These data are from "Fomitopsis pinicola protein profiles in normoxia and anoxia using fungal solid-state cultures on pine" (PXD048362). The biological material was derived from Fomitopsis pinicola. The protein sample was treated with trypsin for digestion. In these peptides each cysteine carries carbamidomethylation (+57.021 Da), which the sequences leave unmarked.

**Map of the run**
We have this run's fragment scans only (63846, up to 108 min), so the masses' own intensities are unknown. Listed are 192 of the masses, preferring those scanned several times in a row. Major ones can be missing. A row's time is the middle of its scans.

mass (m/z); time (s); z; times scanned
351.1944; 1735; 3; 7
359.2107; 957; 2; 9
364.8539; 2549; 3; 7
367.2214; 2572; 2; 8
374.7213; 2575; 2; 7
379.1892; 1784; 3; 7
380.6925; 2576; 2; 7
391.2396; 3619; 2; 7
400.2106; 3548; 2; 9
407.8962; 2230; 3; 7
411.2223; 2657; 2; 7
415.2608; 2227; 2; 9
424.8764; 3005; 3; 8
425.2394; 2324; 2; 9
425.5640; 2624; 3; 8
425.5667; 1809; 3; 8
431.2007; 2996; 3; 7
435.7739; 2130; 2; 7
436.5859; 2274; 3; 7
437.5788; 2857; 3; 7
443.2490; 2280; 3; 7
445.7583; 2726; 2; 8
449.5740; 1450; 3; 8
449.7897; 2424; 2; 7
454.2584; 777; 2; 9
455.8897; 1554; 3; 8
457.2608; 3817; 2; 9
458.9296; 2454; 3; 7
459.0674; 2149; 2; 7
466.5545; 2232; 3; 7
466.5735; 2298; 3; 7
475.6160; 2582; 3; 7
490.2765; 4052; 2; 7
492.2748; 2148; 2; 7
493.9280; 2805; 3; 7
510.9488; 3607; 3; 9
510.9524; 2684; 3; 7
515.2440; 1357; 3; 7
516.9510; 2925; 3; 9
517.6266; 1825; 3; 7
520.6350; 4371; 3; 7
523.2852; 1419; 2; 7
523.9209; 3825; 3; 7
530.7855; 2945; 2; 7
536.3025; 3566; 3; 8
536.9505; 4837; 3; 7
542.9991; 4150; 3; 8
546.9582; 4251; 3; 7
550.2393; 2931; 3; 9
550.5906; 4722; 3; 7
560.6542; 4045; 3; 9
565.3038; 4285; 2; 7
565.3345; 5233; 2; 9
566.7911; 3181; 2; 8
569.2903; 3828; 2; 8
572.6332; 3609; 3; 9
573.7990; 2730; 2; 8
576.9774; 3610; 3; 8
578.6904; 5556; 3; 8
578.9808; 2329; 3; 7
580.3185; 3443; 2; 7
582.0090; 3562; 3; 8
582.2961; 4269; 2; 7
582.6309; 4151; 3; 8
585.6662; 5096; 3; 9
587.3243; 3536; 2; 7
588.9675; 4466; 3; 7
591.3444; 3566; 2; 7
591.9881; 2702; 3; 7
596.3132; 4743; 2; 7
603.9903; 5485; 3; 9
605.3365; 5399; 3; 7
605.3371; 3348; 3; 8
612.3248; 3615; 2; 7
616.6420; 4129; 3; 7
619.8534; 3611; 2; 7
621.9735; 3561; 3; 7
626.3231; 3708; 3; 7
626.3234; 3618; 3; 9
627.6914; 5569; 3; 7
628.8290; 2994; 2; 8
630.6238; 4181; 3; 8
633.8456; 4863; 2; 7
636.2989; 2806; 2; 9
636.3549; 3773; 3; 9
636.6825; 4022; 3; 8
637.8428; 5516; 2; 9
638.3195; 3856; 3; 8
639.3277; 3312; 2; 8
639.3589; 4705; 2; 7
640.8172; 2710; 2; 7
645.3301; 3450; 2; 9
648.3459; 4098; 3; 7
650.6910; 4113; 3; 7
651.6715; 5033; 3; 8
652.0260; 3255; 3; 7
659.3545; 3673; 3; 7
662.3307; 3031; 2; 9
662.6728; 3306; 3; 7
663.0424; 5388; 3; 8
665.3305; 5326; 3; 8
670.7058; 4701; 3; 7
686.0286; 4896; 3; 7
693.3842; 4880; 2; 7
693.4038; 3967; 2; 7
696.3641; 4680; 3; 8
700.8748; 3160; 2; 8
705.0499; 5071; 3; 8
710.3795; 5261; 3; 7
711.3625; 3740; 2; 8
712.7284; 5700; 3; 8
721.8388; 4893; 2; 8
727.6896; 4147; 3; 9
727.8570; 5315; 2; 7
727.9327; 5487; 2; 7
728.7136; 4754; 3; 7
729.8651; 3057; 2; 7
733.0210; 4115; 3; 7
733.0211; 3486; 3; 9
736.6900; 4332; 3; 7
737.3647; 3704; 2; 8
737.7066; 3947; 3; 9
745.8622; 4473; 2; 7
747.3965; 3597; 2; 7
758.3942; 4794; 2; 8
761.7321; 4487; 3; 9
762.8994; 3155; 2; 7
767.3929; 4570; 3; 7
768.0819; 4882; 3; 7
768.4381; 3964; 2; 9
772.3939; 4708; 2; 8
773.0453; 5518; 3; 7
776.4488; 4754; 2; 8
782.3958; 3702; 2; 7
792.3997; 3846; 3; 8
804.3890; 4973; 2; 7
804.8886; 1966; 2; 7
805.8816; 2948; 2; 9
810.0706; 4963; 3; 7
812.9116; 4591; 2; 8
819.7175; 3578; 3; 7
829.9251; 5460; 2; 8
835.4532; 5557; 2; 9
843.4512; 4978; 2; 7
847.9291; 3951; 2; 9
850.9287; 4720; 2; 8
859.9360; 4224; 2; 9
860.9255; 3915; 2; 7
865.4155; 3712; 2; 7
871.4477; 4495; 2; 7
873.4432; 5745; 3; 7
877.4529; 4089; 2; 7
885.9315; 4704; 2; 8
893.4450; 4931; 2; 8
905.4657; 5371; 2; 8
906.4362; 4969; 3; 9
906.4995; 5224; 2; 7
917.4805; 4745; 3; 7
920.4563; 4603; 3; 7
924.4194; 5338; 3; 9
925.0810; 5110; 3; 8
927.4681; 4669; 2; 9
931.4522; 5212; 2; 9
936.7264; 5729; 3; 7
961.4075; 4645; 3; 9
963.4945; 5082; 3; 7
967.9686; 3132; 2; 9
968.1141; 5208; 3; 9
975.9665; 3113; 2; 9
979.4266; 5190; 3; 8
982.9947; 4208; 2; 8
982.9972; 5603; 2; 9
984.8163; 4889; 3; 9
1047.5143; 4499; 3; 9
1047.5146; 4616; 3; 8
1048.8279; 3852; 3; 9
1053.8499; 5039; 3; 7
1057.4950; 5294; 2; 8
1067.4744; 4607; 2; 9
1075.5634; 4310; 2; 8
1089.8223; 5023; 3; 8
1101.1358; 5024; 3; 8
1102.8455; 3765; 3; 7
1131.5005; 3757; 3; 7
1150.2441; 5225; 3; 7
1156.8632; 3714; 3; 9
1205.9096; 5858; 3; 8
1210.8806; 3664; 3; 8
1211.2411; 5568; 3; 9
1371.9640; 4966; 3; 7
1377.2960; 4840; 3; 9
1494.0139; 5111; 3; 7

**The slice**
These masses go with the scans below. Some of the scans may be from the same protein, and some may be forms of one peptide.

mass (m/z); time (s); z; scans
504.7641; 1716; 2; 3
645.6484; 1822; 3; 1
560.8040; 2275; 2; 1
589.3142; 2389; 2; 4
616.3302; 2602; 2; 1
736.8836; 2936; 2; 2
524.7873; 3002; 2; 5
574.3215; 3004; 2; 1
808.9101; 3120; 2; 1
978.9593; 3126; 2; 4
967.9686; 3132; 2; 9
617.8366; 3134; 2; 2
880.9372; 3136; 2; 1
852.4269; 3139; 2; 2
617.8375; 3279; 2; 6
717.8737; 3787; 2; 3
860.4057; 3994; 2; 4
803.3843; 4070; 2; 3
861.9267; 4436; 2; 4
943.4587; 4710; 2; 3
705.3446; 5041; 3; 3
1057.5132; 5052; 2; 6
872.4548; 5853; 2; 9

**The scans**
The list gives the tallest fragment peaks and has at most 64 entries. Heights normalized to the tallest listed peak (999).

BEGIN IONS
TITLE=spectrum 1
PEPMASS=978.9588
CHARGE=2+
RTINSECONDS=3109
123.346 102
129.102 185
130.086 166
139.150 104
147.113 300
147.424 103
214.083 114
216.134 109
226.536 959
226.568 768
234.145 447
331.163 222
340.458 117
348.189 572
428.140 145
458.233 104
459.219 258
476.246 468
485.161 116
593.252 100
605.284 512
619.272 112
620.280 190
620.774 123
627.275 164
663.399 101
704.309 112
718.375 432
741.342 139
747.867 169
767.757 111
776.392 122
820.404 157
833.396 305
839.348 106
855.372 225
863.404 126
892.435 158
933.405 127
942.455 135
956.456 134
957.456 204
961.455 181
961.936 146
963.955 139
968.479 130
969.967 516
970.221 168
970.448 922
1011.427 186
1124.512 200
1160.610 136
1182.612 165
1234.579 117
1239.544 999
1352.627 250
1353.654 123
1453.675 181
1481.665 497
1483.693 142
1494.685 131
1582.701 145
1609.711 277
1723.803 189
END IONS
Likeliest peptide: SSGSSGPSGATIIDIEQNSK + a sodium ion in place of a proton (+21.982 Da) (site open) [0.90]
From: Aspergillopepsin (FOMPIDRAFT_1022551, S8FPQ4, Fomitopsis schrenkii)
Peak labels:
1239.544	b14
970.448	parent-NH3 2+
348.189	y3
969.967	parent-H2O 2+
605.284	y5
1481.665	b16
476.246	y4
234.145	y2
718.375	y6
147.113	y1
1609.711	b17
459.219	y4-NH3
1352.627	b15
855.372	y7
331.163	y3-NH3
1723.803	b18
129.102	y1-H2O
1453.675	a16
747.867	y14 2+
130.086	y1-NH3
1182.612	y10
968.479	y8
863.404	y17 2+
776.392	y15 2+
214.083	b3-H2O
216.134	y2-H2O
458.233	y4-H2O

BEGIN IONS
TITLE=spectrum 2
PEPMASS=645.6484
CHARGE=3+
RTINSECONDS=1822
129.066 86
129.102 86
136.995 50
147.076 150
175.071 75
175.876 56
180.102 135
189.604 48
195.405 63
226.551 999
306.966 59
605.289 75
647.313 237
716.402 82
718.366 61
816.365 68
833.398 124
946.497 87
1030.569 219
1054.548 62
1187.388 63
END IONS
Relative to scan 1, this peptide measures about 21.98 Da lighter. Recurring here: scan 1's y5 and y6. Moved by the same mass: scan 1's y7 to 833.398, y8 to 946.497.
Likeliest peptide: SSGSSGPSGATIIDIEQNSK [0.90]
From: Aspergillopepsin (FOMPIDRAFT_1022551, S8FPQ4, Fomitopsis schrenkii)
Peak labels:
147.076	a2
833.398	y7
946.497	y8
129.102	y1-H2O
605.289	y5
175.071	b2
816.365	y7-NH3
718.366	y6

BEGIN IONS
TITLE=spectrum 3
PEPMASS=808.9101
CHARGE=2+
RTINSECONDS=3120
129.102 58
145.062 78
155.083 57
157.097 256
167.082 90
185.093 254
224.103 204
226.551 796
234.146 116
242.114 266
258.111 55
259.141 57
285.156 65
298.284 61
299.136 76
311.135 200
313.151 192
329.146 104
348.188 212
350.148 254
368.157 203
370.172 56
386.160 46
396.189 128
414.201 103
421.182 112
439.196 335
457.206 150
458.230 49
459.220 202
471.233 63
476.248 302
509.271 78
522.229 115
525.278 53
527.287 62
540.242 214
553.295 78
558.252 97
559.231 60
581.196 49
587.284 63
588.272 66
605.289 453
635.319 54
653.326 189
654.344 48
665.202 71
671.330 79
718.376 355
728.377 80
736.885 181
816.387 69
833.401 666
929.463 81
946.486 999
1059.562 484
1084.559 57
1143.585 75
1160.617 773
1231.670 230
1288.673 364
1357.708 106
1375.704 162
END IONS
Relative to scan 2, this peptide measures about 318.12 Da lighter. Shared peaks include scan 2's y5, y6, y7 and y8.
Likeliest peptide: SGPSGATIIDIEQNSK [0.99]
From: Aspergillopepsin (FOMPIDRAFT_1022551, S8FPQ4, Fomitopsis schrenkii)
Peak labels:
946.486	y8
1160.617	y10
833.401	y7
1059.562	y9
605.289	y5
1288.673	y12
718.376	y6
439.196	b6-H2O
476.248	y4
242.114	b3
157.097	internal-PS-CO
185.093	internal-PS
1231.670	y11
540.242	b7-H2O
348.188	y3
224.103	b3-H2O
368.157	b5-H2O
459.220	y4-NH3
311.135	b4-H2O
313.151	internal-PSGA
653.326	b8-H2O
736.885	y14 2+
1375.704	y13
457.206	b6
234.146	y2
1357.708	y13-H2O
329.146	b4
414.201	internal-PSGAT
558.252	b7
167.082	internal-PS-H2O
929.463	y8-NH3
728.377	y14-NH3 2+
671.330	b8
145.062	b2
299.136	internal-GPSG
1143.585	y10-NH3
816.387	y7-NH3
588.272	y5-NH3
587.284	y5-H2O
527.287	internal-PSGATI
129.102	y1-H2O
155.083	internal-GP
258.111	internal-EQ
458.230	y4-H2O

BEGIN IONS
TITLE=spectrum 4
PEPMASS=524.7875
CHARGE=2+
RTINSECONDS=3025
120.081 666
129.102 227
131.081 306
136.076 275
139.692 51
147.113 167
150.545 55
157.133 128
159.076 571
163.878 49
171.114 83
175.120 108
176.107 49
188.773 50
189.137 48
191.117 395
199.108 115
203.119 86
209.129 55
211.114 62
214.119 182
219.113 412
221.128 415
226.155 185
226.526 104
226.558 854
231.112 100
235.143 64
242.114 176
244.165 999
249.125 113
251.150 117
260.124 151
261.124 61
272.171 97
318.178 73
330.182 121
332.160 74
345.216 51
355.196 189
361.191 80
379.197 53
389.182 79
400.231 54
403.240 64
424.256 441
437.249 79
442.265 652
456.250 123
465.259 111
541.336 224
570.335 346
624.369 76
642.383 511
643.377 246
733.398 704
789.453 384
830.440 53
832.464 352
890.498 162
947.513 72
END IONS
Likeliest peptide: TGTFTVPTPK [0.99]
From: Aspergillopepsin (FOMPIDRAFT_1022551, S8FPQ4, Fomitopsis schrenkii)
Peak labels:
244.165	y2
120.081	imm. F
442.265	y4
159.076	b2
642.383	y6
424.256	y4-H2O
221.128	internal-TF-CO
789.453	y7
131.081	a2
129.102	y1-H2O
541.336	y5
226.155	y2-H2O
242.114	b3-H2O
147.113	y1
890.498	y8
260.124	b3
199.108	internal-PT
249.125	internal-TF
465.259	y9-H2O 2+
231.112	internal-TF-H2O
171.114	internal-PT-CO
389.182	b4-H2O
624.369	y6-H2O
947.513	y9
345.216	y3

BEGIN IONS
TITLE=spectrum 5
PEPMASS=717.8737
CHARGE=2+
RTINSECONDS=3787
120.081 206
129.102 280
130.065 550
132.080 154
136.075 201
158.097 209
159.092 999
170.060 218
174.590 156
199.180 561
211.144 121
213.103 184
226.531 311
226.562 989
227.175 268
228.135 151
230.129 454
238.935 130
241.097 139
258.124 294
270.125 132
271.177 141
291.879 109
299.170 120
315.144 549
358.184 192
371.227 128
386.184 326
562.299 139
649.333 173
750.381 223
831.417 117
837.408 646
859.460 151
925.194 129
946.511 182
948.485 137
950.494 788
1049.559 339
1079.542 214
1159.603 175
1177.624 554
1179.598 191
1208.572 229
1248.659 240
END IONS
Likeliest peptide: WAGAVLSTSAGTWK [0.99]
From: Aspergillopepsin (FOMPIDRAFT_1022551, S8FPQ4, Fomitopsis schrenkii)
Peak labels:
159.092	imm. W
950.494	y9
837.408	y8
1177.624	y12
315.144	b3
230.129	a2
1049.559	y10
386.184	b4
258.124	b2
129.102	y1-H2O
1248.659	y13
750.381	y7
1159.603	y12-H2O
649.333	y6
228.135	internal-GAV
562.299	y5
371.227	internal-AVLS
299.170	internal-AGAV

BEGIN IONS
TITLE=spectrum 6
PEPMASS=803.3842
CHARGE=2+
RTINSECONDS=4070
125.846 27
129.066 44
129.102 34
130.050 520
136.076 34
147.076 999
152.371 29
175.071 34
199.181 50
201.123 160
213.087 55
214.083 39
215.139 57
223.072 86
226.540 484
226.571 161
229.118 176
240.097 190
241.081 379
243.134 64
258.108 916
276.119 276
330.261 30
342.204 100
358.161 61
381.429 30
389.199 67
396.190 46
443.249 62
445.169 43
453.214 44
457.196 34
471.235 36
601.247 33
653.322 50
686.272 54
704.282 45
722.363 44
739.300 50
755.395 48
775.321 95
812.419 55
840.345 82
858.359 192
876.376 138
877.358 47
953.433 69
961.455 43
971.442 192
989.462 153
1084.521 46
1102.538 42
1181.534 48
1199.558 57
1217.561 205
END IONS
Relative to scan 2, this peptide measures about 329.17 Da lighter. Shared peaks include that scan's b2. Moved by the same mass: scan 2's y5 to 276.119 (y2 here), y6 to 389.199 (y3 here).
Likeliest peptide: SSGSSGPSGATIIDIEQ [0.99]
From: Aspergillopepsin (FOMPIDRAFT_1022551, S8FPQ4, Fomitopsis schrenkii)
Peak labels:
147.076	y1
258.108	y2-H2O
130.050	y1-NH3
276.119	y2
1217.561	b14
971.442	b12-H2O
858.359	b11-H2O
229.118	internal-ID
201.123	internal-ID-CO
989.462	b12
876.376	b11
342.204	internal-IID
775.321	b10
389.199	y3
243.134	internal-IE
443.249	internal-TIID
358.161	internal-DIE
215.139	internal-TI
1199.558	b14-H2O
686.272	b9-H2O
1084.521	b13-H2O
704.282	b9
129.066	y1-H2O
445.169	b6-H2O
961.455	a12
1102.538	b13
214.083	b3-H2O
175.071	b2

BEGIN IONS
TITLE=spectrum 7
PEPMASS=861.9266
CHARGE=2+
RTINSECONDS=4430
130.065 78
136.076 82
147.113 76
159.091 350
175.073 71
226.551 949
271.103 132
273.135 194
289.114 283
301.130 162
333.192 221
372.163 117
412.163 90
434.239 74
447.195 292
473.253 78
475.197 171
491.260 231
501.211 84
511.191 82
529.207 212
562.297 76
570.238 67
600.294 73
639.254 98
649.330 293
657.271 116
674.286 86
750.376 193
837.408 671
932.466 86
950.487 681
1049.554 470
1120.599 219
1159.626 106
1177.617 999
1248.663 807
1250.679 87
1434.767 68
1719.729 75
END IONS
Against scan 5, this peptide measures about 288.11 Da heavier. Recurring here: that scan's y5, y6, y7, y8, y9, y10, y12 and y13. Shifted by that mass: scan 5's b4 to 674.286 (b7 here).
Likeliest peptide: SSNWAGAVLSTSAGTWK [0.99]
From: Aspergillopepsin (FOMPIDRAFT_1022551, S8FPQ4, Fomitopsis schrenkii)
Peak labels:
1177.617	y12
1248.663	y13
950.487	y9
837.408	y8
1049.554	y10
159.091	imm. W
649.330	y6
447.195	a4
289.114	b3
491.260	y4
333.192	y2
1120.599	y11
529.207	b5-NH3
273.135	internal-NW-CO
750.376	y7
475.197	b4
301.130	internal-NW
271.103	b3-H2O
372.163	internal-NWA
674.286	b7
473.253	y4-H2O
147.113	y1
562.297	y5
434.239	y3
175.073	b2

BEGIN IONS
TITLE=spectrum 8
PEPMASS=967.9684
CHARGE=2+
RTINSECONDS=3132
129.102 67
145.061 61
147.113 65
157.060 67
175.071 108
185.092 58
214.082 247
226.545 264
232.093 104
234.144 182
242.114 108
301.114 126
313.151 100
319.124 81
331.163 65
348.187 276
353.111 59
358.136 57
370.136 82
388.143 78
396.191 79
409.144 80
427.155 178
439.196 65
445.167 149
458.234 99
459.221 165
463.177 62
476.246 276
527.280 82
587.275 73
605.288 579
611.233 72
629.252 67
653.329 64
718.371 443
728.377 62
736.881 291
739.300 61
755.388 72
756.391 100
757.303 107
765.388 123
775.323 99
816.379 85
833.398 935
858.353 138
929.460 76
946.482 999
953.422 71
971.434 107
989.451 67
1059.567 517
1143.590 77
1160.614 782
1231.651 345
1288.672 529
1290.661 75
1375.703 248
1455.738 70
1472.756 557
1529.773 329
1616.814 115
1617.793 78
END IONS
Same neutral mass as scan 2, in a different charge state, but 22 min later. The peaks in common include that scan's b2, y5, y6, y7 and y8.
Likeliest peptide: SSGSSGPSGATIIDIEQNSK [0.99]
From: Aspergillopepsin (FOMPIDRAFT_1022551, S8FPQ4, Fomitopsis schrenkii)
Peak labels:
946.482	y8
833.398	y7
1160.614	y10
605.288	y5
1472.756	y14
1288.672	y12
1059.567	y9
718.371	y6
1231.651	y11
1529.773	y15
736.881	y14 2+
348.187	y3
476.246	y4
1375.703	y13
214.082	b3-H2O
234.144	y2
459.221	y4-NH3
445.167	b6-H2O
858.353	b11-H2O
301.114	b4-H2O
765.388	y15 2+
1616.814	y16
175.071	b2
242.114	internal-SGP
757.303	b10-H2O
971.434	b12-H2O
232.093	b3
756.391	y15-H2O 2+
313.151	internal-PSGA
775.323	b10
458.234	y4-H2O
816.379	y7-NH3
527.280	internal-PSGATI
319.124	b4
388.143	b5-H2O
1143.590	y10-NH3
929.460	y8-NH3
587.275	y5-H2O
1455.738	y14-NH3
157.060	b2-H2O
629.252	b8-H2O
989.451	b12
129.102	y1-H2O
331.163	y3-NH3
147.113	y1
463.177	b6
145.061	internal-SG
185.092	internal-PS

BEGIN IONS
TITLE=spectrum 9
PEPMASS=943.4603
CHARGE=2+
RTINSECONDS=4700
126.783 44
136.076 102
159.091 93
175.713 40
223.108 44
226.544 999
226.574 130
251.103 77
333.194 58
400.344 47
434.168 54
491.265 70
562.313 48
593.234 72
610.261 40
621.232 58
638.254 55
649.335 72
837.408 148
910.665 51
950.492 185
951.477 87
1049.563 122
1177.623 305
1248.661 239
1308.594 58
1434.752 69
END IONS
Against scan 7, this peptide measures about 163.07 Da heavier. Recurring here: scan 7's y2, y4, y6, y8, y9, y10, y12 and y13. Moved by the same mass: scan 7's b4 to 638.254 (b5 here).
Likeliest peptide: YSSNWAGAVLSTSAGTWK [0.99]
From: Aspergillopepsin (FOMPIDRAFT_1022551, S8FPQ4, Fomitopsis schrenkii)
Peak labels:
1177.623	y12
1248.661	y13
950.492	y9
837.408	y8
1049.563	y10
136.076	imm. Y
159.091	imm. W
251.103	b2
649.335	y6
491.265	y4
1434.752	y14
621.232	b5-NH3
333.194	y2
638.254	b5
434.168	b4-H2O
223.108	a2
610.261	a5

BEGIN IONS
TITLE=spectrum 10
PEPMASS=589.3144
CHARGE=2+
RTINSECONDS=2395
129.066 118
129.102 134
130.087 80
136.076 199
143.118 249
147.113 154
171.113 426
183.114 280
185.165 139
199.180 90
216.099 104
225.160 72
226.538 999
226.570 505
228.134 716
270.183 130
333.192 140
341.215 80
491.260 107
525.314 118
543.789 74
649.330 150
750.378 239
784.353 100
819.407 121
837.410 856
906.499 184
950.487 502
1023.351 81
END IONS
Against scan 5, this peptide measures about 257.12 Da lighter. The peaks in common include scan 5's y6, y7, y8 and y9. Moved by the same mass: scan 5's b4 to 129.066 (b2 here).
Likeliest peptide: GAVLSTSAGTWK [0.99]
From: Aspergillopepsin (FOMPIDRAFT_1022551, S8FPQ4, Fomitopsis schrenkii)
Peak labels:
837.410	y8
228.134	b3
950.487	y9
171.113	internal-AV
143.118	internal-AV-CO
750.378	y7
147.113	y1
649.330	y6
333.192	y2
129.102	y1-H2O
819.407	y8-H2O
129.066	b2
491.260	y4
216.099	internal-SAG
341.215	b4
130.087	y1-NH3

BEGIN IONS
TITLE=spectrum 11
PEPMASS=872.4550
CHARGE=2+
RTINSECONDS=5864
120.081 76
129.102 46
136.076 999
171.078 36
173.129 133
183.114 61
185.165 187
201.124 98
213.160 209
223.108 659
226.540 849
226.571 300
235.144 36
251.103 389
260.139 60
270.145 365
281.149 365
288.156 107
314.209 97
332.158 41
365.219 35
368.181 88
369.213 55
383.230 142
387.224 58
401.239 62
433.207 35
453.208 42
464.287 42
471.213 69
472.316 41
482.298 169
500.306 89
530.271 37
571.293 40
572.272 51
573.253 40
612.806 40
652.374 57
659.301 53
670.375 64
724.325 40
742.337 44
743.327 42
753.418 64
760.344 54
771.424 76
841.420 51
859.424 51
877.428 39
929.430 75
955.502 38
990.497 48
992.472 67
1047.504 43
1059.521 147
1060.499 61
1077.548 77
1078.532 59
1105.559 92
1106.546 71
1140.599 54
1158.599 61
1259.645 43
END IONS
Likeliest peptide: VLTSVSTTSNSVTVSYV [0.99]
From: Aspergillopepsin (FOMPIDRAFT_1022551, S8FPQ4, Fomitopsis schrenkii)
Peak labels:
136.076	imm. Y
270.145	internal-TSV-H2O
281.149	y2
213.160	b2
185.165	a2
482.298	b5-H2O
1059.521	b11-H2O
383.230	b4-H2O
288.156	internal-TSV
314.209	b3
500.306	b5
368.181	y3
1077.548	b11
771.424	b8-H2O
670.375	b7-H2O
401.239	b4
1158.599	b12-H2O
1060.499	b11-NH3
387.224	internal-SVTV
990.497	b10
1259.645	b13-H2O
472.316	a5

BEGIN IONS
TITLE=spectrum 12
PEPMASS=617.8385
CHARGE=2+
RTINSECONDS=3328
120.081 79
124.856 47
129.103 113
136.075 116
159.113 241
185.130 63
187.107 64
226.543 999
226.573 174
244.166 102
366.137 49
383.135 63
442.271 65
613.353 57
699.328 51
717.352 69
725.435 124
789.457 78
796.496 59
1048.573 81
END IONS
Compared with scan 4, this peptide measures about 186.10 Da heavier. Recurring here: scan 4's y2, y4 and y7.
Likeliest peptide: SVTGTFTVPTPK [0.90]
From: Aspergillopepsin (FOMPIDRAFT_1022551, S8FPQ4, Fomitopsis schrenkii)
Peak labels:
159.113	a2
129.103	y1-H2O
244.166	y2
1048.573	y10
120.081	imm. F
789.457	y7
442.271	y4
187.107	b2

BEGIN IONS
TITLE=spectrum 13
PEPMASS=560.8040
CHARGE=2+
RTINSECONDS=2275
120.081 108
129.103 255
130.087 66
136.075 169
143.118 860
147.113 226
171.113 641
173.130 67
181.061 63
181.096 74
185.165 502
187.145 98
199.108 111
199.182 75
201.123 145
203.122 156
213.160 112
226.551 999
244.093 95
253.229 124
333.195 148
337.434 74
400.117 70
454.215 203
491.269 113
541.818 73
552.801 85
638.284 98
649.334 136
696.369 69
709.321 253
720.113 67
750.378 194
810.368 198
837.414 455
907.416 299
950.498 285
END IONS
Compared with scan 10, the neutral mass is about 57.02 Da lighter. Recurring here: that scan's y1, y2, y4, y6, y7, y8 and y9. Moved by the same mass: scan 10's b3 to 171.113 (b2 here).
Likeliest peptide: AVLSTSAGTWK [0.99]
From: Aspergillopepsin (FOMPIDRAFT_1022551, S8FPQ4, Fomitopsis schrenkii)
Peak labels:
143.118	a2
171.113	b2
185.165	internal-VL-CO
837.414	y8
950.498	y9
129.103	y1-H2O
147.113	y1
750.378	y7
333.195	y2
201.123	internal-LS
649.334	y6
491.269	y4
213.160	internal-VL
173.130	internal-LS-CO
130.087	y1-NH3

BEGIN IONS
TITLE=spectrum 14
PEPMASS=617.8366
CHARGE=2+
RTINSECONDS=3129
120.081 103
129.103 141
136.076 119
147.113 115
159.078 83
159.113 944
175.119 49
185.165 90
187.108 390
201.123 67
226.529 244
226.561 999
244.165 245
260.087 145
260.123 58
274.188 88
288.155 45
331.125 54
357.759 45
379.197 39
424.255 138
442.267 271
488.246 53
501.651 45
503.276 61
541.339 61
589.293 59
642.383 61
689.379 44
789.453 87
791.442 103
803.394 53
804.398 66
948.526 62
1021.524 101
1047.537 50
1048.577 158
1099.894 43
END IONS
The same precursor as scan 12, but 3 min earlier. The peaks in common include that scan's b2, y2, y4, y7 and y10.
Likeliest peptide: SVTGTFTVPTPK [0.99]
From: Aspergillopepsin (FOMPIDRAFT_1022551, S8FPQ4, Fomitopsis schrenkii)
Peak labels:
159.113	a2
187.108	b2
442.267	y4
244.165	y2
1048.577	y10
129.103	y1-H2O
424.255	y4-H2O
147.113	y1
120.081	imm. F
789.453	y7
159.078	internal-TG
201.123	internal-VT
642.383	y6
541.339	y5
260.123	internal-TGT
288.155	b3

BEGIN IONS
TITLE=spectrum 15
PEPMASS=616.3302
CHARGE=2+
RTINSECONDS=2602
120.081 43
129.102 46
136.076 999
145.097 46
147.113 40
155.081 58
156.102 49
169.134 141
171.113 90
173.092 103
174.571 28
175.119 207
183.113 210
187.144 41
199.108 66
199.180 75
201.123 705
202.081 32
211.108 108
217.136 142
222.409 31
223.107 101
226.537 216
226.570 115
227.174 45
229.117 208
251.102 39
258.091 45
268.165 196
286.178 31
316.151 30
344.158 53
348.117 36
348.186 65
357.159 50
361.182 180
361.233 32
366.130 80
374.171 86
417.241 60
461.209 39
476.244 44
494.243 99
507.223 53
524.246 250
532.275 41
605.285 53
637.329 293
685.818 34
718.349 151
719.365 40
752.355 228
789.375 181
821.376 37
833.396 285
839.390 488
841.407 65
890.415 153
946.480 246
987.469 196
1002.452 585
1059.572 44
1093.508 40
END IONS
Relative to scan 3, the neutral mass is about 385.16 Da lighter. The peaks in common include scan 3's y3, y4, y5, y7, y8 and y9. Moved by the same mass: that scan's b7 to 173.092 (b2 here), b8 to 286.178 (b3 here).
Likeliest peptide: ATIIDIEQNSK [0.90]
From: Aspergillopepsin (FOMPIDRAFT_1022551, S8FPQ4, Fomitopsis schrenkii)
Peak labels:
833.396	y7
946.480	y8
268.165	b3-H2O
173.092	b2
348.186	y3
155.081	b2-H2O
605.285	y5
145.097	a2
129.102	y1-H2O
476.244	y4
1059.572	y9
147.113	y1
286.178	b3

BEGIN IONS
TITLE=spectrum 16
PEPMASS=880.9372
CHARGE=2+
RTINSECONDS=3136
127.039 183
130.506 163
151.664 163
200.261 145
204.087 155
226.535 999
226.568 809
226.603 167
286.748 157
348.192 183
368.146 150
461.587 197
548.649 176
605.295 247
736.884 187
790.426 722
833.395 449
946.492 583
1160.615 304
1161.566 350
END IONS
Compared with scan 3, this peptide measures about 144.05 Da heavier. The peaks in common include scan 3's y3, y5, y7, y8, y10 and y14 2+.
Likeliest peptide: GSSGPSGATIIDIEQNSK [0.90]
From: Aspergillopepsin (FOMPIDRAFT_1022551, S8FPQ4, Fomitopsis schrenkii)
Peak labels:
946.492	y8
833.395	y7
1160.615	y10
605.295	y5
736.884	y14 2+
348.192	y3

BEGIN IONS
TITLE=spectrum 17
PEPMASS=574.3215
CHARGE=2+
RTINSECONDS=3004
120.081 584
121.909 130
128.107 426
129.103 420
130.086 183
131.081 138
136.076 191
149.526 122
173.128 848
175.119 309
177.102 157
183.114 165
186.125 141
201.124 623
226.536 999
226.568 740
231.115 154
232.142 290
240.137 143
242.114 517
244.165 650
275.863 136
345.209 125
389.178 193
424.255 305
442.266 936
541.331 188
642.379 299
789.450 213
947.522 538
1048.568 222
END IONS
Relative to scan 14, the neutral mass is about 87.03 Da lighter. Recurring here: that scan's y2, y4, y5, y6, y7 and y10. Moved by the same mass: scan 14's b3 to 201.124 (b2 here).
Likeliest peptide: VTGTFTVPTPK [0.99]
From: Aspergillopepsin (FOMPIDRAFT_1022551, S8FPQ4, Fomitopsis schrenkii)
Peak labels:
442.266	y4
173.128	a2
244.165	y2
201.124	b2
120.081	imm. F
947.522	y9
129.103	y1-H2O
424.255	y4-H2O
642.379	y6
1048.568	y10
789.450	y7
541.331	y5
130.086	y1-NH3
183.114	b2-H2O
240.137	b3-H2O
345.209	y3

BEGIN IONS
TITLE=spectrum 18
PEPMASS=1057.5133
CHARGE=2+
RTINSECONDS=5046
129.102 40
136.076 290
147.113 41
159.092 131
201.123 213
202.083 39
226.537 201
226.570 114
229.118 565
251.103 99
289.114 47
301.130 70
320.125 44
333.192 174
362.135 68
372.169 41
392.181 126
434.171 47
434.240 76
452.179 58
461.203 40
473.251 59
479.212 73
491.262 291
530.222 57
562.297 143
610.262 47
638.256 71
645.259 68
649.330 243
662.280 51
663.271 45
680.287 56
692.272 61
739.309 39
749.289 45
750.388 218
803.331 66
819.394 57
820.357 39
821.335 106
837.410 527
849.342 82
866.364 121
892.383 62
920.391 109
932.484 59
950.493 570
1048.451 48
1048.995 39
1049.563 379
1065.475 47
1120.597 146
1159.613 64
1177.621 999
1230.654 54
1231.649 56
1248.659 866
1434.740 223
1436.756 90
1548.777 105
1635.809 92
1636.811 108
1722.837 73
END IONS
Relative to scan 9, the neutral mass is about 228.11 Da heavier. Recurring here: scan 9's y4, y6, y8, y9, y10, y12, y13 and y14. Shifted by that mass: scan 9's b2 to 479.212 (b4 here), b5 to 866.364 (b7 here).
Likeliest peptide: VEYSSNWAGAVLSTSAGTWK [0.99]
From: Aspergillopepsin (FOMPIDRAFT_1022551, S8FPQ4, Fomitopsis schrenkii)
Peak labels:
1177.621	y12
1248.659	y13
950.493	y9
229.118	b2
837.410	y8
1049.563	y10
491.262	y4
136.076	imm. Y
649.330	y6
1434.740	y14
201.123	a2
333.192	y2
1120.597	y11
562.297	y5
159.092	imm. W
392.181	b3
866.364	b7
1636.811	y16 M+1
1548.777	y15
251.103	internal-YS
1635.809	y16
849.342	b7-NH3
434.240	y3
1722.837	y17
479.212	b4
301.130	internal-NW
1159.613	y12-H2O
473.251	y4-H2O
932.484	y9-H2O
452.179	internal-YSSN
819.394	y8-H2O
680.287	b6
1231.649	y13-H2O M+1
1230.654	y13-H2O
662.280	b6-H2O
289.114	internal-SSN
147.113	y1
372.169	internal-NWA
461.203	b4-H2O
129.102	y1-H2O
1048.995	parent-NH3 2+
202.083	internal-SN

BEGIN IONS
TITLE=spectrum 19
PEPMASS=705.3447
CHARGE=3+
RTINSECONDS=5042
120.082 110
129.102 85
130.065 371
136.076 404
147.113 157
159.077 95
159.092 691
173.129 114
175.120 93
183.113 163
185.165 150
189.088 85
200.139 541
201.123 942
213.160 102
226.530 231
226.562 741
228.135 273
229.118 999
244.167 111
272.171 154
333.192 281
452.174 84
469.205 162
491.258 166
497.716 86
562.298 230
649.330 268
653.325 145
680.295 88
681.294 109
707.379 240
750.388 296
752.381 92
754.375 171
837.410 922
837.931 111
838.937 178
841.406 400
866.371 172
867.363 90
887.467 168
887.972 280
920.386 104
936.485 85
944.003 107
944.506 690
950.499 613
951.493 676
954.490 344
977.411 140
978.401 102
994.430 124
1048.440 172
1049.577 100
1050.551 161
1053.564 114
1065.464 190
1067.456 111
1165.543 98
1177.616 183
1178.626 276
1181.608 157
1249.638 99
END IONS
Same neutral mass as scan 18, at another charge and at about the same time. Shared peaks include scan 18's y2, y4, y5, y6, y8, y9, y10 and y12.
Likeliest peptide: VEYSSNWAGAVLSTSAGTWK [0.99]
From: Aspergillopepsin (FOMPIDRAFT_1022551, S8FPQ4, Fomitopsis schrenkii)
Peak labels:
229.118	b2
201.123	a2
837.410	y8
159.092	imm. W
950.499	y9
136.076	imm. Y
750.388	y7
333.192	y2
228.135	internal-GAV
649.330	y6
562.298	y5
1065.464	b10
1177.616	y12
1048.440	b10-NH3
866.371	b7
491.258	y4
147.113	y1
185.165	internal-VL-CO
977.411	b9-NH3
994.430	b9
920.386	b8-NH3
213.160	internal-VL
1049.577	y10
159.077	internal-SA
680.295	b6
129.102	y1-H2O
189.088	internal-ST

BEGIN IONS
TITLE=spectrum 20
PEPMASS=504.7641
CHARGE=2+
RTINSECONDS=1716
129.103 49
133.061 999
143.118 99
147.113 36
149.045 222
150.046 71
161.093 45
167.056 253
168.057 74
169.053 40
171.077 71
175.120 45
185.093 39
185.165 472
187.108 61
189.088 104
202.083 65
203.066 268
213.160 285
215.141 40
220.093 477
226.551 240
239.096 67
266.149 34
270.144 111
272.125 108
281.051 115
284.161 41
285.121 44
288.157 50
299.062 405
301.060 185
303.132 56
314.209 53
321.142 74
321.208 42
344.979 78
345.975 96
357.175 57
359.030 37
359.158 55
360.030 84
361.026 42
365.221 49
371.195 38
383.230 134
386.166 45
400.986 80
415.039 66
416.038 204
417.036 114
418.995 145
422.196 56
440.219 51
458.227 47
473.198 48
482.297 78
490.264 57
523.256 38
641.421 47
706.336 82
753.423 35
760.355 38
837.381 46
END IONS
Likeliest peptide: VLTSVSTTSN [0.99]
From: Aspergillopepsin (FOMPIDRAFT_1022551, S8FPQ4, Fomitopsis schrenkii)
Peak labels:
133.061	y1
220.093	y2
185.165	a2
213.160	b2
203.066	y2-NH3
383.230	b4-H2O
270.144	internal-TSV-H2O
189.088	internal-TS
482.297	b5-H2O
321.142	y3
171.077	internal-TS-H2O
202.083	y2-H2O
187.108	internal-SV
303.132	y3-H2O
314.209	b3
288.157	internal-TSV
161.093	internal-TS-CO
215.141	internal-LT

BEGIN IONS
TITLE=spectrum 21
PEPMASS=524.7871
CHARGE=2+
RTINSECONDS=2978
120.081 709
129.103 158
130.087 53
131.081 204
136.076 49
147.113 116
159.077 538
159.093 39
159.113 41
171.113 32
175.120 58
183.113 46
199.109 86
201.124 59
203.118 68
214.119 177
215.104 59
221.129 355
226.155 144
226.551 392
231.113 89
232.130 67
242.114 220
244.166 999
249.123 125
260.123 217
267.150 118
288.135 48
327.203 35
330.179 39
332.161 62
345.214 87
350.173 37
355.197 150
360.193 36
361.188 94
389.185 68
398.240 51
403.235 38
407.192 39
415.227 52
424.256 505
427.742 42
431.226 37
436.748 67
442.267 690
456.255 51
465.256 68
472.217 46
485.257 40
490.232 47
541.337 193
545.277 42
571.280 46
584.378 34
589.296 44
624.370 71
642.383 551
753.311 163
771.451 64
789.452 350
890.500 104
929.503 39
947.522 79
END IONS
The same precursor as scan 4. The peaks in common include that scan's y2, y3, y4, y5, y6, y7, y8 and y9.
Likeliest peptide: TGTFTVPTPK [0.99]
From: Aspergillopepsin (FOMPIDRAFT_1022551, S8FPQ4, Fomitopsis schrenkii)
Peak labels:
244.166	y2
120.081	imm. F
442.267	y4
642.383	y6
159.077	b2
424.256	y4-H2O
221.129	internal-TF-CO
789.452	y7
242.114	b3-H2O
260.123	b3
131.081	a2
541.337	y5
129.103	y1-H2O
226.155	y2-H2O
249.123	internal-TF
147.113	y1
890.500	y8
231.113	internal-TF-H2O
345.214	y3
199.109	internal-PT
947.522	y9
624.370	y6-H2O
465.256	y9-H2O 2+
389.185	b4-H2O
232.130	a3
436.748	y8-H2O 2+
332.161	internal-TFT-H2O
201.124	internal-TV
130.087	y1-NH3
490.232	b5-H2O
183.113	internal-TV-H2O
589.296	b6-H2O
407.192	b4
929.503	y9-H2O
350.173	internal-TFT
327.203	y3-H2O
171.113	internal-PT-CO

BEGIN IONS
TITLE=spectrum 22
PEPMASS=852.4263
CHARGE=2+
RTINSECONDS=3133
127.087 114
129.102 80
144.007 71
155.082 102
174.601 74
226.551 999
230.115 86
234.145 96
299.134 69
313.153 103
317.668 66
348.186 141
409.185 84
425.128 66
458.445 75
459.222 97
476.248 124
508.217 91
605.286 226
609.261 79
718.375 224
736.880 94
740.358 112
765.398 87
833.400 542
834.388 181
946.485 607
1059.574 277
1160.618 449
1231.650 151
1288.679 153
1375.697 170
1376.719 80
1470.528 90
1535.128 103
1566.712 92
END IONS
Against scan 16, this peptide measures about 57.02 Da lighter. Shared peaks include that scan's y3, y5, y7, y8, y10 and y14 2+.
Likeliest peptide: SSGPSGATIIDIEQNSK [0.99]
From: Aspergillopepsin (FOMPIDRAFT_1022551, S8FPQ4, Fomitopsis schrenkii)
Peak labels:
946.485	y8
833.400	y7
1160.618	y10
1059.574	y9
605.286	y5
718.375	y6
1375.697	y13
1288.679	y12
1231.650	y11
348.186	y3
476.248	y4
127.087	internal-GP-CO
740.358	b9-H2O
313.153	internal-PSGA
155.082	internal-GP
459.222	y4-NH3
234.145	y2
736.880	y14 2+
765.398	y15 2+
230.115	internal-GAT
129.102	y1-H2O
299.134	internal-GPSG

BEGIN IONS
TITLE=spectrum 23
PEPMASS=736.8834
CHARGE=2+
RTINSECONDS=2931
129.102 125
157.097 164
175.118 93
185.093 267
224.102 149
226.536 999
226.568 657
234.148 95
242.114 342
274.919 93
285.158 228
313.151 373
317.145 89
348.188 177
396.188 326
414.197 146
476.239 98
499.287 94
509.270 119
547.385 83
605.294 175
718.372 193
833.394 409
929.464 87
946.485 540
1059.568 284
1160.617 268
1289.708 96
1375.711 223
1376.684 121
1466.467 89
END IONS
Compared with scan 3, this peptide measures about 144.05 Da lighter. The peaks in common include scan 3's y3, y5, y6, y7, y8, y9, y10 and y13. Moved by the same mass: that scan's b4 to 185.093 (b2 here), b6 to 313.151 (b4 here), b7 to 414.197 (b5 here).
Likeliest peptide: PSGATIIDIEQNSK [0.99]
From: Aspergillopepsin (FOMPIDRAFT_1022551, S8FPQ4, Fomitopsis schrenkii)
Peak labels:
946.485	y8
833.394	y7
313.151	b4
242.114	b3
396.188	b5-H2O
1059.568	y9
1160.617	y10
185.093	b2
285.158	a4
1375.711	y13
718.372	y6
348.188	y3
605.294	y5
157.097	a2
224.102	b3-H2O
414.197	b5
129.102	y1-H2O
509.270	b6-H2O
234.148	y2
317.145	internal-SGAT
929.464	y8-NH3

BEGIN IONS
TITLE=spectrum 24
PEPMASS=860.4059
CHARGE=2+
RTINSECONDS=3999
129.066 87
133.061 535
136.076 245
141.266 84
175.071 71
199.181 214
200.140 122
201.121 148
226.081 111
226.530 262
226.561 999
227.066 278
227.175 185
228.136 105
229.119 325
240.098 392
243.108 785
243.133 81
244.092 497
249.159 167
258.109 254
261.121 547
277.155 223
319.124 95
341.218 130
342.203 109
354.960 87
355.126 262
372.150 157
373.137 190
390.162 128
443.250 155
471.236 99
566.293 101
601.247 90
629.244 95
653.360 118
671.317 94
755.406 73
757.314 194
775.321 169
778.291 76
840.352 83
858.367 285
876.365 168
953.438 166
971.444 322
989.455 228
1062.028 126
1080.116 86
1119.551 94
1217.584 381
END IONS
Relative to scan 6, the neutral mass is about 114.04 Da heavier. Shared peaks include scan 6's b2, b10, b11 and b12. Shifted by that mass: that scan's y1 to 261.121 (y2 here), y2 to 390.162 (y3 here).
Likeliest peptide: SSGSSGPSGATIIDIEQN [0.99]
From: Aspergillopepsin (FOMPIDRAFT_1022551, S8FPQ4, Fomitopsis schrenkii)
Peak labels:
243.108	y2-H2O
261.121	y2
133.061	y1
244.092	y2-NH3
971.444	b12-H2O
858.367	b11-H2O
989.455	b12
757.314	b10-H2O
373.137	y3-NH3
775.321	b10
876.365	b11
372.150	y3-H2O
443.250	internal-TIID
390.162	y3
342.203	internal-IID
319.124	b4
629.244	b8-H2O
601.247	y5-NH3
175.071	b2

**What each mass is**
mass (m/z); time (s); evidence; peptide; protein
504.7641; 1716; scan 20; VLTSVSTTSN; Aspergillopepsin (S8FPQ4)
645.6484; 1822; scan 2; SSGSSGPSGATIIDIEQNSK; Aspergillopepsin (S8FPQ4)
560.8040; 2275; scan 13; AVLSTSAGTWK; Aspergillopepsin (S8FPQ4)
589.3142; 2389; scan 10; GAVLSTSAGTWK; Aspergillopepsin (S8FPQ4)
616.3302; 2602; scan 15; ATIIDIEQNSK; Aspergillopepsin (S8FPQ4)
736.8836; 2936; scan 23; PSGATIIDIEQNSK; Aspergillopepsin (S8FPQ4)
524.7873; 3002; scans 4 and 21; TGTFTVPTPK; Aspergillopepsin (S8FPQ4)
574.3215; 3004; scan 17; VTGTFTVPTPK; Aspergillopepsin (S8FPQ4)
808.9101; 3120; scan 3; SGPSGATIIDIEQNSK; Aspergillopepsin (S8FPQ4)
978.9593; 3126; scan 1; SSGSSGPSGATIIDIEQNSK, carrying a sodium ion in place of a proton (+21.982 Da) at an undetermined site; Aspergillopepsin (S8FPQ4)
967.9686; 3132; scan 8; SSGSSGPSGATIIDIEQNSK; Aspergillopepsin (S8FPQ4)
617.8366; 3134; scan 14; SVTGTFTVPTPK; Aspergillopepsin (S8FPQ4)
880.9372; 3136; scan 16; GSSGPSGATIIDIEQNSK; Aspergillopepsin (S8FPQ4)
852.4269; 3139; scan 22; SSGPSGATIIDIEQNSK; Aspergillopepsin (S8FPQ4)
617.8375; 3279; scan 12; SVTGTFTVPTPK; Aspergillopepsin (S8FPQ4)
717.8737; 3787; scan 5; WAGAVLSTSAGTWK; Aspergillopepsin (S8FPQ4)
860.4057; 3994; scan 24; SSGSSGPSGATIIDIEQN; Aspergillopepsin (S8FPQ4)
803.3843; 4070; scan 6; SSGSSGPSGATIIDIEQ; Aspergillopepsin (S8FPQ4)
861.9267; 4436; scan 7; SSNWAGAVLSTSAGTWK; Aspergillopepsin (S8FPQ4)
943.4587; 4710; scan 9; YSSNWAGAVLSTSAGTWK; Aspergillopepsin (S8FPQ4)
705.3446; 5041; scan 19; VEYSSNWAGAVLSTSAGTWK; Aspergillopepsin (S8FPQ4)
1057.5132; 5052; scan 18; VEYSSNWAGAVLSTSAGTWK; Aspergillopepsin (S8FPQ4)
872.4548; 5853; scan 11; VLTSVSTTSNSVTVSYV; Aspergillopepsin (S8FPQ4)

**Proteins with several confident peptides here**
- Scans 1, 2, 3, 4, 5, 6, 7, 8, 9, 10, 11, 12, 13, 14, 15, 16, 17, 18, 19, 20, 21, 22, 23 and 24: 19 peptides of Aspergillopepsin (FOMPIDRAFT_1022551, S8FPQ4, Fomitopsis schrenkii). These scans cover residues 58-89 and 228-264 of its 264 residues.